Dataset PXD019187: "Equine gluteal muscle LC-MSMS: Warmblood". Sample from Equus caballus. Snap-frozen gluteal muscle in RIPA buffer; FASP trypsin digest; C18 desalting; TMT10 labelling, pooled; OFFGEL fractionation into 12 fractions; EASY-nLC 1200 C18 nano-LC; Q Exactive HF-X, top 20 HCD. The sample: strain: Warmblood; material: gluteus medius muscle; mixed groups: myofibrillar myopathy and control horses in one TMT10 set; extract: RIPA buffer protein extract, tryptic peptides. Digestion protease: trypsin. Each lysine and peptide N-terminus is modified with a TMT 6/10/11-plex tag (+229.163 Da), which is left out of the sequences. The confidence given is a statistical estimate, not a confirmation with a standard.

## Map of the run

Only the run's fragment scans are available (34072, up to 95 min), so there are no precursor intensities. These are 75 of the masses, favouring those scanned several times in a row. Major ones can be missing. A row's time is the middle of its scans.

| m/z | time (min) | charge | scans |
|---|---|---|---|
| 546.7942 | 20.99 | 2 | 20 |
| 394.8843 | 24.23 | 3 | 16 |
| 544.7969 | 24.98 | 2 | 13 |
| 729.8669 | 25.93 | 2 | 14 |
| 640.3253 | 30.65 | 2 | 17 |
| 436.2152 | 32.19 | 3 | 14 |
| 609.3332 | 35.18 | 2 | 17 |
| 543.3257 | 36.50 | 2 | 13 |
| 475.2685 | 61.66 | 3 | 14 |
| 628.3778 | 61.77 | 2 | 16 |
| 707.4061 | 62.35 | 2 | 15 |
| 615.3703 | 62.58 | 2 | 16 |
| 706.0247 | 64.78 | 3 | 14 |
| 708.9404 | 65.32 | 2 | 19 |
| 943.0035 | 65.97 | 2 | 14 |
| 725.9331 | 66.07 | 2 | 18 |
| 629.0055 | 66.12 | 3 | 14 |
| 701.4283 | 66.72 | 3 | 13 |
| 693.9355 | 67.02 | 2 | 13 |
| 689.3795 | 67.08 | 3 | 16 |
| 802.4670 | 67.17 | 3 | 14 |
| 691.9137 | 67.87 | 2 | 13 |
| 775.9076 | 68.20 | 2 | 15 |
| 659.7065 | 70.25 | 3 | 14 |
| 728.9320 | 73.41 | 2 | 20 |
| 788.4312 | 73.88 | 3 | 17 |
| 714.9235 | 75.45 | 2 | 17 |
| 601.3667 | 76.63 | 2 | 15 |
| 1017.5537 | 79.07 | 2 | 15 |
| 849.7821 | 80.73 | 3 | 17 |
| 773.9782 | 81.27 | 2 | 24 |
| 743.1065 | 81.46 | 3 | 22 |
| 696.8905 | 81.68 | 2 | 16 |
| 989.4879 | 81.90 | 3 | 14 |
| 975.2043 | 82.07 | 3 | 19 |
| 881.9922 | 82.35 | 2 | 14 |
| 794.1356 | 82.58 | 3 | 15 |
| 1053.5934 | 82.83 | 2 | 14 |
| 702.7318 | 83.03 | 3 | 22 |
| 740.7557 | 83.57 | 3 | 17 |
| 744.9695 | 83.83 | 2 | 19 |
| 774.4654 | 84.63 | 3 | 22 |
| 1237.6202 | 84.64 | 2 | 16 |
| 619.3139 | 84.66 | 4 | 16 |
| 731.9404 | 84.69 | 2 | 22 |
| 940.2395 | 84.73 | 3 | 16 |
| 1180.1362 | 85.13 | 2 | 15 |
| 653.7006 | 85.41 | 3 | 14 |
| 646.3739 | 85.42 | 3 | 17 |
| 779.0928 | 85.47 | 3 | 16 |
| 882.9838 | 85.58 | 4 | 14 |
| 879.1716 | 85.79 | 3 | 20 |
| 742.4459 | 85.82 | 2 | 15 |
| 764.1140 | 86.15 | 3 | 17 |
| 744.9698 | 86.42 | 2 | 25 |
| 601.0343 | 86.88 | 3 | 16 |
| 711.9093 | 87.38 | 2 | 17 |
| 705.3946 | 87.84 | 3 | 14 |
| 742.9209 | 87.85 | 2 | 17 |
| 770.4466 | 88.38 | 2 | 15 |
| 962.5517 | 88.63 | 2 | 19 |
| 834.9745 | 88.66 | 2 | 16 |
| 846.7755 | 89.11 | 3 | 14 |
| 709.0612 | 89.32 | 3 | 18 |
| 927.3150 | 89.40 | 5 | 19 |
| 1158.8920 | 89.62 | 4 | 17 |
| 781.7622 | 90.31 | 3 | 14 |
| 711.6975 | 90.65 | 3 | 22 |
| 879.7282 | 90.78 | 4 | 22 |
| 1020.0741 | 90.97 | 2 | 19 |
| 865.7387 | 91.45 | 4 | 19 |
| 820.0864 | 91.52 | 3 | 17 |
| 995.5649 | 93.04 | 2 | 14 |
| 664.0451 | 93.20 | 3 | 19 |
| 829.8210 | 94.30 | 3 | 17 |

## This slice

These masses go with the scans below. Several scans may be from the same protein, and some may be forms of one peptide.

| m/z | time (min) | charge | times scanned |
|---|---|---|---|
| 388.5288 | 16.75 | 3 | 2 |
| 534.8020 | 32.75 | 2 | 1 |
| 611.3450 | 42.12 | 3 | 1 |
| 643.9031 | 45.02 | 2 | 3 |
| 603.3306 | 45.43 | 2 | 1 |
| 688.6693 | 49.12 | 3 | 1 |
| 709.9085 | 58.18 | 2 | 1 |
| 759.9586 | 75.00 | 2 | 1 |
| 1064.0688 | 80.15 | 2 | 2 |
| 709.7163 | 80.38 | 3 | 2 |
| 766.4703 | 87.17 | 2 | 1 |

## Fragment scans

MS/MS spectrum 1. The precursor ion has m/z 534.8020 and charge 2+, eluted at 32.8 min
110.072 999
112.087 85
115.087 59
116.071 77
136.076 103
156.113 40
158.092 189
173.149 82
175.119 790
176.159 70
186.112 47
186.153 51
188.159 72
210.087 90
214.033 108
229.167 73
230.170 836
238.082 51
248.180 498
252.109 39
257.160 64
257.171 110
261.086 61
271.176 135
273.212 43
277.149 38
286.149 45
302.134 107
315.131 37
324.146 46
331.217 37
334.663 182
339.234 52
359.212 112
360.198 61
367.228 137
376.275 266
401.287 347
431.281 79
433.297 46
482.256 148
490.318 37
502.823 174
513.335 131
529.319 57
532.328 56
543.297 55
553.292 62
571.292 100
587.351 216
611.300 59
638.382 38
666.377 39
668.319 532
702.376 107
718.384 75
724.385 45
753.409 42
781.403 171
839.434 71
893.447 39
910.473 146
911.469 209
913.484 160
Potential peptides:
1. HDGELLR (0.98)
Fragment assignments:
  175.12 y1
  401.29 y3
  587.35 y5
  702.38 y6
  367.23 b1
  482.26 b2
  668.32 b4
  334.66 b4(2+)
  781.40 b5
  158.09 y1-NH3
  271.18 y2-NH3
  339.23 a1
  753.41 a5
  110.07 imm H
  112.09 imm R-NH3
  230.17 whole tag

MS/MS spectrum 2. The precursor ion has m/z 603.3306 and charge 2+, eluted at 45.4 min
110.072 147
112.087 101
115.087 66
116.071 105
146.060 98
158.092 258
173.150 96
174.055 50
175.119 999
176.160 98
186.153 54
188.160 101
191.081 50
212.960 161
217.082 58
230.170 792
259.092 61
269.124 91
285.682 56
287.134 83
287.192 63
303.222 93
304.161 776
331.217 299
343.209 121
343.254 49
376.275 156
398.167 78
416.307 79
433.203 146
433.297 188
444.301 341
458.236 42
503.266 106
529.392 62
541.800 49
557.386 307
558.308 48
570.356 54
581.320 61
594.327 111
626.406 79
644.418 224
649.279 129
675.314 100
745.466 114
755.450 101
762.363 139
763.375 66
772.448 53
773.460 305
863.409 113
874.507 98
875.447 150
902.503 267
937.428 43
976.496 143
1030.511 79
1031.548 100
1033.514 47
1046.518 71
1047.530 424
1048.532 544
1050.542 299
Potential peptides:
1. TLLSEEER (0.99)
Fragment assignments:
  175.12 y1
  304.16 y2
  433.20 y3
  649.28 y5
  762.36 y6
  875.45 y7
  331.22 b1
  444.30 b2
  557.39 b3
  644.42 b4
  773.46 b5
  902.50 b6
  1031.55 b7
  158.09 y1-NH3
  287.13 y2-NH3
  626.41 b4-H2O
  755.45 b5-H2O
  303.22 a1
  416.31 a2
  529.39 a3
  745.47 a5
  874.51 a6
  594.33 prec-H2O(2+)
  217.08 SE internal
  259.09 EE internal
  112.09 imm R-NH3
  230.17 whole tag

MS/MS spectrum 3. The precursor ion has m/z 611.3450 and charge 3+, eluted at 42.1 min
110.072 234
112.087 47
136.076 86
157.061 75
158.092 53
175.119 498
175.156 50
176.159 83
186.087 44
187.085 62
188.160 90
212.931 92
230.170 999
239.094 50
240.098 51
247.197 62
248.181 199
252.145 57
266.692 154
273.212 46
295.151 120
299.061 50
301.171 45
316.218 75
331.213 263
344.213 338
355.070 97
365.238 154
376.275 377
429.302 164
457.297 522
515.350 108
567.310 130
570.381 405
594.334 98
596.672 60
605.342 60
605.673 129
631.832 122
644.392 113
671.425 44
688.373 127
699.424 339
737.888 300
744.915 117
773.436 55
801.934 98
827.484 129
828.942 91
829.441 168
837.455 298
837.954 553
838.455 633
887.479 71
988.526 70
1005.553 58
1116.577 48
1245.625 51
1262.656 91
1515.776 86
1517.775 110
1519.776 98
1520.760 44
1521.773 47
Potential peptides:
1. NLIEQTNEERK (0.99)
Fragment assignments:
  376.28 y1
  266.69 y2(2+)
  331.21 y3(2+)
  1005.55 y6
  567.31 y7(2+)
  1262.66 y8
  631.83 y8(2+)
  688.37 y9(2+)
  744.92 y10(2+)
  344.21 b1
  457.30 b2
  570.38 b3
  699.42 b4
  827.48 b5
  515.35 y2-NH3
  644.39 y3-NH3
  773.44 y4-NH3
  887.48 y5-NH3
  988.53 y6-NH3
  1116.58 y7-NH3
  1245.63 y8-NH3
  316.22 a1
  429.30 a2
  671.43 a4
  605.34 prec-H2O(3+)
  605.67 prec-NH3(3+)
  112.09 imm R-NH3
  230.17 whole tag

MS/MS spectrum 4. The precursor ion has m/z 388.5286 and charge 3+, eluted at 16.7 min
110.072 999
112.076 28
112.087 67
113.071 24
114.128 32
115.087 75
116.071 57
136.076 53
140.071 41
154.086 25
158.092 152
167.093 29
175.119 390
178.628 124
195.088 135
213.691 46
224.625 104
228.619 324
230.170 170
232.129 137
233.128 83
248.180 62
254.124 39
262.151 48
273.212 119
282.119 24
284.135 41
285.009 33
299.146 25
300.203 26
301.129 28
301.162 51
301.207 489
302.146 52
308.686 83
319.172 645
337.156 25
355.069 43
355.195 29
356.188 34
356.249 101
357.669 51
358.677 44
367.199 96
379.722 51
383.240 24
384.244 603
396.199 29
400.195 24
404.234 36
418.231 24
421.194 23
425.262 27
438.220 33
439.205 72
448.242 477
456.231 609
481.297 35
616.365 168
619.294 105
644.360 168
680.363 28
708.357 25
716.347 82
Potential peptides:
1. AM[Oxidation]PYHGSR (0.99)
Fragment assignments:
  175.12 y1
  262.15 y2
  319.17 y3
  456.23 y4
  228.62 y4(2+)
  619.29 y5
  716.35 y6
  358.68 y6(2+)
  301.21 b1
  448.24 b2
  708.36 b4
  158.09 y1-NH3
  301.16 y3-H2O
  302.15 y3-NH3
  438.22 y4-H2O
  439.21 y4-NH3
  384.24 b2-CH4SO
  481.30 b3-CH4SO
  644.36 b4-CH4SO
  273.21 a1
  680.36 a4
  367.20 prec-CH4SO(3+)
  167.09 HG-CO internal
  195.09 HG internal
  282.12 HGS internal
  301.13 YH internal
  110.07 imm H
  112.09 imm R-NH3
  136.08 imm Y
  230.17 whole tag

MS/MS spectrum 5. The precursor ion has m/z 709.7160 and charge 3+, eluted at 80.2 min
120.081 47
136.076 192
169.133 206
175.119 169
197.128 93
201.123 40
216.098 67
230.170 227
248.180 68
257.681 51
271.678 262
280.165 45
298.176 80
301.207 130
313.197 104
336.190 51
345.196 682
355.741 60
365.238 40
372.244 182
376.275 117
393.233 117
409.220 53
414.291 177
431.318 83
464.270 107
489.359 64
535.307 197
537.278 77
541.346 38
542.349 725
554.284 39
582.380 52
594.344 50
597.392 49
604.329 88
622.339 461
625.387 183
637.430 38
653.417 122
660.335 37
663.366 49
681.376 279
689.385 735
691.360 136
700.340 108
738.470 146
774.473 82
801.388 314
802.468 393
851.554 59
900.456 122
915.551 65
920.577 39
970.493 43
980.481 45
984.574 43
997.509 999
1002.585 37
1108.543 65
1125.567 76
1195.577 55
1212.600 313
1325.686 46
Potential peptides:
1. ALQM[Oxidation]LLSQPVTYQAYR (0.99)
Fragment assignments:
  175.12 y1
  409.22 y3
  537.28 y4
  700.34 y5
  801.39 y6
  900.46 y7
  997.51 y8
  1125.57 y9
  1212.60 y10
  1325.69 y11
  301.21 b1
  414.29 b2
  542.35 b3
  689.39 b4
  802.47 b5
  915.55 b6
  1002.59 b7
  980.48 y8-NH3
  1108.54 y9-NH3
  554.28 y9-H2O(2+)
  1195.58 y10-NH3
  625.39 b4-CH4SO
  738.47 b5-CH4SO
  851.55 b6-CH4SO
  984.57 b7-H2O
  774.47 a5
  169.13 PV-CO internal
  197.13 PV internal
  201.12 LS internal
  216.10 SQ internal
  280.17 PVT-H2O internal
  298.18 PVT internal
  660.34 PVTYQA internal
  136.08 imm Y
  230.17 whole tag

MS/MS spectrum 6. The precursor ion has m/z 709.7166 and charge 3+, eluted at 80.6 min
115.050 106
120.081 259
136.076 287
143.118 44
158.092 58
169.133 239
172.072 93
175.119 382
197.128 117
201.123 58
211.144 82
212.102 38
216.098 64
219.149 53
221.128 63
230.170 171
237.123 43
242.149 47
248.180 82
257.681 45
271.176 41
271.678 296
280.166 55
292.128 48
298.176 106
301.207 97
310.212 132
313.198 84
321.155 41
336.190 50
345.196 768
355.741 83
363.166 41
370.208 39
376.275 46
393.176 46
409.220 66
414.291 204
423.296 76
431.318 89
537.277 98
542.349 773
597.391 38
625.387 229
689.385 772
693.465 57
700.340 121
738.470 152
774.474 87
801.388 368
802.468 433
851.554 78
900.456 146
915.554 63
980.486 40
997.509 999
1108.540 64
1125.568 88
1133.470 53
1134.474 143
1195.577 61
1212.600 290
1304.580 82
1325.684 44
Same precursor as scan 5 and at about the same time. The peaks in common include that scan's y4, y5, y6, y7, y8, y9, y10 and y11.
Potential peptides:
1. ALQM[Oxidation]LLSQPVTYQAYR (0.99)
Fragment assignments:
  175.12 y1
  409.22 y3
  537.28 y4
  700.34 y5
  801.39 y6
  900.46 y7
  997.51 y8
  1125.57 y9
  1212.60 y10
  1325.68 y11
  301.21 b1
  414.29 b2
  542.35 b3
  689.39 b4
  802.47 b5
  915.55 b6
  158.09 y1-NH3
  321.16 y2-NH3
  980.49 y8-NH3
  1108.54 y9-NH3
  1195.58 y10-NH3
  625.39 b4-CH4SO
  738.47 b5-CH4SO
  851.55 b6-CH4SO
  774.47 a5
  169.13 PV-CO internal
  197.13 PV internal
  201.12 LS internal
  216.10 SQ internal
  242.15 LQ internal
  280.17 PVT-H2O internal
  292.13 YQ internal
  298.18 PVT internal
  363.17 YQA internal
  393.18 TYQ internal
  136.08 imm Y
  230.17 whole tag

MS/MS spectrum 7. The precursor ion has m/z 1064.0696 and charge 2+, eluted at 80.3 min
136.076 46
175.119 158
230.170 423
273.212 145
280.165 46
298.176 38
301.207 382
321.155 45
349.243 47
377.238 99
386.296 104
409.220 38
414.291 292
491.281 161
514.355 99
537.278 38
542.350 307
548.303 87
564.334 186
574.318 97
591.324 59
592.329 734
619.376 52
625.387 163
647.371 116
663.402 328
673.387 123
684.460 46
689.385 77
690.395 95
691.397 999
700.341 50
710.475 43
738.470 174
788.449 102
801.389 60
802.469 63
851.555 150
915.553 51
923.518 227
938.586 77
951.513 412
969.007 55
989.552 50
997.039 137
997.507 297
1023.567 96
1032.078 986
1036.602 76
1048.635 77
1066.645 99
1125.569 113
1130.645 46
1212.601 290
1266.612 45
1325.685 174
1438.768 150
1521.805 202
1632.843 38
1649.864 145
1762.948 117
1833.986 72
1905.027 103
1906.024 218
Same neutral mass as scan 5, at another charge and at about the same time. Recurring here: scan 5's y3, y4, y5, y6, y8, y9, y10 and y11.
Potential peptides:
1. ALQM[Oxidation]LLSQPVTYQAYR (0.99)
Fragment assignments:
  175.12 y1
  409.22 y3
  537.28 y4
  700.34 y5
  801.39 y6
  997.51 y8
  1125.57 y9
  1212.60 y10
  1325.69 y11
  1438.77 y12
  301.21 b1
  414.29 b2
  542.35 b3
  689.39 b4
  802.47 b5
  915.55 b6
  1130.65 b8
  321.16 y2-NH3
  1521.81 y13-CH4SO
  1649.86 y14-CH4SO
  1762.95 y15-CH4SO
  625.39 b4-CH4SO
  738.47 b5-CH4SO
  851.56 b6-CH4SO
  938.59 b7-CH4SO
  1066.65 b8-CH4SO
  273.21 a1
  386.30 a2
  514.36 a3
  1032.08 prec-CH4SO(2+)
  280.17 PVT-H2O internal
  298.18 PVT internal
  136.08 imm Y
  230.17 whole tag

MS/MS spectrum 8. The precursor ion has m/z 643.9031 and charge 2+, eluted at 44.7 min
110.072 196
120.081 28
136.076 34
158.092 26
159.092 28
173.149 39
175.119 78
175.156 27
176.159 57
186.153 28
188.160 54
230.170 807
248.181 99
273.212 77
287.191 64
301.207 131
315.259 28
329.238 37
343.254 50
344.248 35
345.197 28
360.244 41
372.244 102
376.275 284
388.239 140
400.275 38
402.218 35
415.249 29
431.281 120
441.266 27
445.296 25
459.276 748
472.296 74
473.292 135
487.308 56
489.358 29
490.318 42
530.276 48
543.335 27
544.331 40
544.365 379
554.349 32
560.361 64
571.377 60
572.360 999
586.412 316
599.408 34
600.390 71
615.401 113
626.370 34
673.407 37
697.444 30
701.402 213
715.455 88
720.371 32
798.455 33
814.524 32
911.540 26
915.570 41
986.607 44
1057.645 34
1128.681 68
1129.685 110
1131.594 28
Potential peptides:
1. AATVEPIK (0.99)
Fragment assignments:
  376.28 y1
  489.36 y2
  586.41 y3
  715.46 y4
  814.52 y5
  915.57 y6
  986.61 y7
  301.21 b1
  372.24 b2
  473.29 b3
  572.36 b4
  701.40 b5
  798.46 b6
  911.54 b7
  697.44 y4-H2O
  554.35 b4-H2O
  273.21 a1
  344.25 a2
  445.30 a3
  544.37 a4
  673.41 a5
  230.17 whole tag

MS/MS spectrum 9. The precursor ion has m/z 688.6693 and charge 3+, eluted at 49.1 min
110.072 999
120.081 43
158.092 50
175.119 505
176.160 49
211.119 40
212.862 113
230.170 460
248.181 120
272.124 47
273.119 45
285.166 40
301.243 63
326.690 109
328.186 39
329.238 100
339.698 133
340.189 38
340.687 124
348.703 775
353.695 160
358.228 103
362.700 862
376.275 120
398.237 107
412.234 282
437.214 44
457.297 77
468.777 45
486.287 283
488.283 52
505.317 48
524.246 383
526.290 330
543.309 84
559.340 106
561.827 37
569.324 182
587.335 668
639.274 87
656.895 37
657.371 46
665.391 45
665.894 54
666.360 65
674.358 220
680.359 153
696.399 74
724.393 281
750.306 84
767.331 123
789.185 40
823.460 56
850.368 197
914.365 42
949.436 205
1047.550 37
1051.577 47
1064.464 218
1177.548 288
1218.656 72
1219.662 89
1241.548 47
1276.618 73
Potential peptides:
1. QQTHVLDVM[Oxidation]QDSFDR (0.99)
Fragment assignments:
  175.12 y1
  437.21 y3
  524.25 y4
  639.27 y5
  767.33 y6
  914.37 y7
  1241.55 y10
  358.23 b1
  486.29 b2
  587.34 b3
  724.39 b4
  362.70 b4(2+)
  823.46 b5
  412.23 b5(2+)
  468.78 b6(2+)
  1051.58 b7
  526.29 b7(2+)
  158.09 y1-NH3
  273.12 y2-NH3
  750.31 y6-NH3
  850.37 y7-CH4SO
  949.44 y8-CH4SO
  1064.46 y9-CH4SO
  1177.55 y10-CH4SO
  1276.62 y11-CH4SO
  569.32 b3-H2O
  353.70 b4-H2O(2+)
  559.34 a3
  696.40 a4
  328.19 VLD internal
  110.07 imm H
  120.08 imm F
  230.17 whole tag

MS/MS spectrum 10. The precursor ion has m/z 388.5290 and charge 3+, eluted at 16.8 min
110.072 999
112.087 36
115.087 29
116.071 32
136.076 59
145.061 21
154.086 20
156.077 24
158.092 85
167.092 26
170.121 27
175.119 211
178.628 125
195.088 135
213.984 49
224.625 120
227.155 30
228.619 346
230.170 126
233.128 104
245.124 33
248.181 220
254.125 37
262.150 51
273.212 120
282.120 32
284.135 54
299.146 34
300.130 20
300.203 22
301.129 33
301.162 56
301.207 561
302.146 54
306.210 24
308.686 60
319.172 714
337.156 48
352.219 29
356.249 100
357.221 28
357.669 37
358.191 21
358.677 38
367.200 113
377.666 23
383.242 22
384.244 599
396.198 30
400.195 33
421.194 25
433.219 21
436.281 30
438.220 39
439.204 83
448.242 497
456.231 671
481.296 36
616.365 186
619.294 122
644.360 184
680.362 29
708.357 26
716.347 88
Same precursor as scan 4 and at about the same time. Shared peaks include that scan's y1, y2, y3, y4, y4(2+), y5, y6 and y6(2+).
Potential peptides:
1. AM[Oxidation]PYHGSR (0.99)
Fragment assignments:
  175.12 y1
  262.15 y2
  319.17 y3
  456.23 y4
  228.62 y4(2+)
  619.29 y5
  716.35 y6
  358.68 y6(2+)
  301.21 b1
  448.24 b2
  708.36 b4
  158.09 y1-NH3
  245.12 y2-NH3
  301.16 y3-H2O
  302.15 y3-NH3
  438.22 y4-H2O
  439.20 y4-NH3
  384.24 b2-CH4SO
  481.30 b3-CH4SO
  644.36 b4-CH4SO
  273.21 a1
  680.36 a4
  367.20 prec-CH4SO(3+)
  145.06 GS internal
  167.09 HG-CO internal
  195.09 HG internal
  282.12 HGS internal
  301.13 YH internal
  110.07 imm H
  112.09 imm R-NH3
  136.08 imm Y
  230.17 whole tag

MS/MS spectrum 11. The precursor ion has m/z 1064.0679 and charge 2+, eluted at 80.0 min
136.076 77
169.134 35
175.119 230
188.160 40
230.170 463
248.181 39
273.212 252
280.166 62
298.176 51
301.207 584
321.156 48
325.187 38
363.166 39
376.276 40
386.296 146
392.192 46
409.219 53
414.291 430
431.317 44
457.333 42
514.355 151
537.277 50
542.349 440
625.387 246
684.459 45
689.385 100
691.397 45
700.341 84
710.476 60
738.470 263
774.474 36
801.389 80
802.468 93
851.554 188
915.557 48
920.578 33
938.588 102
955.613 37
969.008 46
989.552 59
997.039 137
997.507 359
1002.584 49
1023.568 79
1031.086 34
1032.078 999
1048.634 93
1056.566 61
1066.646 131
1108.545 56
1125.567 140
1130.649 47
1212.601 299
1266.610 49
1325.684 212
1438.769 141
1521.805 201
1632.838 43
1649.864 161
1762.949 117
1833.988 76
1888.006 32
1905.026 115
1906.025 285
The same precursor as scan 7 and at about the same time. Shared peaks include scan 7's y4, y5, y6, y8, y9, y10, y11 and y12.
Potential peptides:
1. ALQM[Oxidation]LLSQPVTYQAYR (0.99)
Fragment assignments:
  175.12 y1
  409.22 y3
  537.28 y4
  700.34 y5
  801.39 y6
  997.51 y8
  1125.57 y9
  1212.60 y10
  1325.68 y11
  1438.77 y12
  301.21 b1
  414.29 b2
  542.35 b3
  689.39 b4
  802.47 b5
  915.56 b6
  1002.58 b7
  1130.65 b8
  321.16 y2-NH3
  392.19 y3-NH3
  1108.55 y9-NH3
  1521.81 y13-CH4SO
  1649.86 y14-CH4SO
  1762.95 y15-CH4SO
  625.39 b4-CH4SO
  738.47 b5-CH4SO
  851.55 b6-CH4SO
  938.59 b7-CH4SO
  1066.65 b8-CH4SO
  273.21 a1
  386.30 a2
  514.36 a3
  774.47 a5
  1032.08 prec-CH4SO(2+)
  280.17 PVT-H2O internal
  298.18 PVT internal
  325.19 QPV internal
  363.17 YQA internal
  136.08 imm Y
  230.17 whole tag

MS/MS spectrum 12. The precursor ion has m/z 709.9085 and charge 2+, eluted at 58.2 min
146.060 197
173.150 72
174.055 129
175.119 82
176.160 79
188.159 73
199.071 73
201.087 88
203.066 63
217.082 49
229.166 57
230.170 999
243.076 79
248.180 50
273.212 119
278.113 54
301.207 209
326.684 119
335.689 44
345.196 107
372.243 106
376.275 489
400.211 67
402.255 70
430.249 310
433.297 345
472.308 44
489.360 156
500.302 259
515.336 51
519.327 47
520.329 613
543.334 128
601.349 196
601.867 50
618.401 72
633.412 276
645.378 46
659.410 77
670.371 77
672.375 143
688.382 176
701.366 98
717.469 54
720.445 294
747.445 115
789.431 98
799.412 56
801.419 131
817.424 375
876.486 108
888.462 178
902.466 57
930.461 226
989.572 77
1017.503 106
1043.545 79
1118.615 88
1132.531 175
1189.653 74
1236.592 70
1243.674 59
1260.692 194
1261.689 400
Potential peptides:
1. AEIEEELK (0.98)
Fragment assignments:
  376.28 y1
  489.36 y2
  618.40 y3
  747.45 y4
  876.49 y5
  989.57 y6
  1118.62 y7
  301.21 b1
  430.25 b2
  543.33 b3
  672.38 b4
  801.42 b5
  930.46 b6
  1043.55 b7
  273.21 a1
  402.26 a2
  515.34 a3
  902.47 a6
  230.17 whole tag

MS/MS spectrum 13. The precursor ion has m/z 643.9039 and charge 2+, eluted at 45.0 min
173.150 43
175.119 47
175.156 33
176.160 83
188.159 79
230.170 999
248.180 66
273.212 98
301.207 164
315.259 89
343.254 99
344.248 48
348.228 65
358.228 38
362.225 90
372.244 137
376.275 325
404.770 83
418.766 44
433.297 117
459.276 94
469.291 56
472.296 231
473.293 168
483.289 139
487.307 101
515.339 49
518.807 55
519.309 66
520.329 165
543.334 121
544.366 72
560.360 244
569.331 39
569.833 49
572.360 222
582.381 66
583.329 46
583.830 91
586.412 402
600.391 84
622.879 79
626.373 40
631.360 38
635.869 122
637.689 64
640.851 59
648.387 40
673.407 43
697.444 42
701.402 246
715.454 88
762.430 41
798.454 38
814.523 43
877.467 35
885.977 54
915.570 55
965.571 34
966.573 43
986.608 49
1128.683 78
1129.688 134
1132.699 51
The same precursor as scan 8 and at about the same time. Recurring here: scan 8's b5, b6, y1, y3, y4, y5, y6 and y7.
Potential peptides:
1. AATVEPIK (0.99)
Fragment assignments:
  376.28 y1
  586.41 y3
  715.45 y4
  358.23 y4(2+)
  814.52 y5
  915.57 y6
  986.61 y7
  301.21 b1
  372.24 b2
  473.29 b3
  572.36 b4
  701.40 b5
  798.45 b6
  697.44 y4-H2O
  273.21 a1
  344.25 a2
  544.37 a4
  673.41 a5
  230.17 whole tag

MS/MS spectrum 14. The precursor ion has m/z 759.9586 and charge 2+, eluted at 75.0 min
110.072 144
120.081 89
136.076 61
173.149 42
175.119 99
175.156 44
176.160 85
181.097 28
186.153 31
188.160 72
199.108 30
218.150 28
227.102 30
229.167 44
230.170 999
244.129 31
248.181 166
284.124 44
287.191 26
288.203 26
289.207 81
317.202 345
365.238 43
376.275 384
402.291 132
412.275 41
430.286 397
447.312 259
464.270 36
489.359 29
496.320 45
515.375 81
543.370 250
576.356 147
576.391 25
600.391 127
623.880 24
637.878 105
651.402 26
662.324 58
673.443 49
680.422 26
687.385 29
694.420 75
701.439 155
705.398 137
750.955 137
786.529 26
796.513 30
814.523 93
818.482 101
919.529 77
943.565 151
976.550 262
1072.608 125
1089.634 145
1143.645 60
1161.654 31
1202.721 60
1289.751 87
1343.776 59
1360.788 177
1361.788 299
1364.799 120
Potential peptides:
1. SLLGTLEEAK (0.99)
Fragment assignments:
  376.28 y1
  447.31 y2
  576.36 y3
  705.40 y4
  818.48 y5
  919.53 y6
  976.55 y7
  1089.63 y8
  1202.72 y9
  317.20 b1
  430.29 b2
  543.37 b3
  600.39 b4
  701.44 b5
  814.52 b6
  943.57 b7
  1072.61 b8
  1143.65 b9
  687.39 y4-H2O
  412.28 b2-H2O
  796.51 b6-H2O
  289.21 a1
  402.29 a2
  515.38 a3
  673.44 a5
  786.53 a6
  750.96 prec-H2O(2+)
  230.17 whole tag

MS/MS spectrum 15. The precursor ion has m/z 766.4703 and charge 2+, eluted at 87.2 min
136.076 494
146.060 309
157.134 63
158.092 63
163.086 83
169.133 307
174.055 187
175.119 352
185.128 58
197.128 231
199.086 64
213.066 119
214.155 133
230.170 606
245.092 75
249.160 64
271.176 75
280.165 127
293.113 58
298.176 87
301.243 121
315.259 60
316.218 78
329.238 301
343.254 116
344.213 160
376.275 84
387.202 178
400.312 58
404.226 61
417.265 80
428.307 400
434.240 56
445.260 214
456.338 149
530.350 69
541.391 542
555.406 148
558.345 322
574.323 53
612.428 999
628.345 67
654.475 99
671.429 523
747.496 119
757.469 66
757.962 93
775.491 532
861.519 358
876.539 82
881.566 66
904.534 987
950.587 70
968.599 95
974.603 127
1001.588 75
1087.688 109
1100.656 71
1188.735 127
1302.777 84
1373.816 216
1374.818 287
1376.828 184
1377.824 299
Potential peptides:
1. NTLLPLSLYIR (0.99)
Fragment assignments:
  175.12 y1
  861.52 y7
  974.60 y8
  1087.69 y9
  1188.74 y10
  344.21 b1
  445.26 b2
  558.35 b3
  671.43 b4
  881.57 b6
  968.60 b7
  158.09 y1-NH3
  271.18 y2-NH3
  434.24 y3-NH3
  950.59 b7-H2O
  316.22 a1
  417.27 a2
  530.35 a3
  757.47 prec-H2O(2+)
  757.96 prec-NH3(2+)
  280.17 PLS-H2O internal
  298.18 PLS internal
  574.32 PLSLY internal
  136.08 imm Y
  230.17 whole tag

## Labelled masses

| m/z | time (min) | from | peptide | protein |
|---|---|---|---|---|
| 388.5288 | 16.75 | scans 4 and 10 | AM[Oxidation]PYHGSR | NDUFAF6 |
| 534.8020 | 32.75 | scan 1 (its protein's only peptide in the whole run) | HDGELLR | CHD8 (rests on one peptide) |
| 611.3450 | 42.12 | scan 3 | NLIEQTNEERK | CLU |
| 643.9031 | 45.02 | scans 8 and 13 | AATVEPIK | BCL2L13 |
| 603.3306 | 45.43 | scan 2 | TLLSEEER | BCL2L13 |
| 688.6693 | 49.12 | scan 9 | QQTHVLDVM[Oxidation]QDSFDR | CLU |
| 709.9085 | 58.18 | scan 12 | AEIEEELK | BCL2L13 |
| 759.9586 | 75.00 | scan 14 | SLLGTLEEAK | CLU |
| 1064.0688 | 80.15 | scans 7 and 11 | ALQM[Oxidation]LLSQPVTYQAYR | BCL2L13 |
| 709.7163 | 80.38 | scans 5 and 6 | ALQM[Oxidation]LLSQPVTYQAYR | BCL2L13 |
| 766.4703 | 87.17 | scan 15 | NTLLPLSLYIR | NDUFAF6 |

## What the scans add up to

- Scans 2, 5, 6, 7, 8, 11, 12 and 13: 4 peptides of BCL2 like 13 (BCL2L13, F6QLG3). These scans cover residues 61-68, 122-137, 387-394 and 408-415 of its 468 residues.
- Scans 3, 9 and 14: 3 peptides of Clusterin (CLU, Q29482). These scans cover residues 57-77 and 167-181 of its 449 residues.
- Scans 4, 10 and 15: 2 peptides of NADH dehydrogenase (ubiquinone) complex I, assembly factor 6 (NDUFAF6, A0A9L0SZV1). These scans cover residues 262-269 and 360-370 of its 376 residues.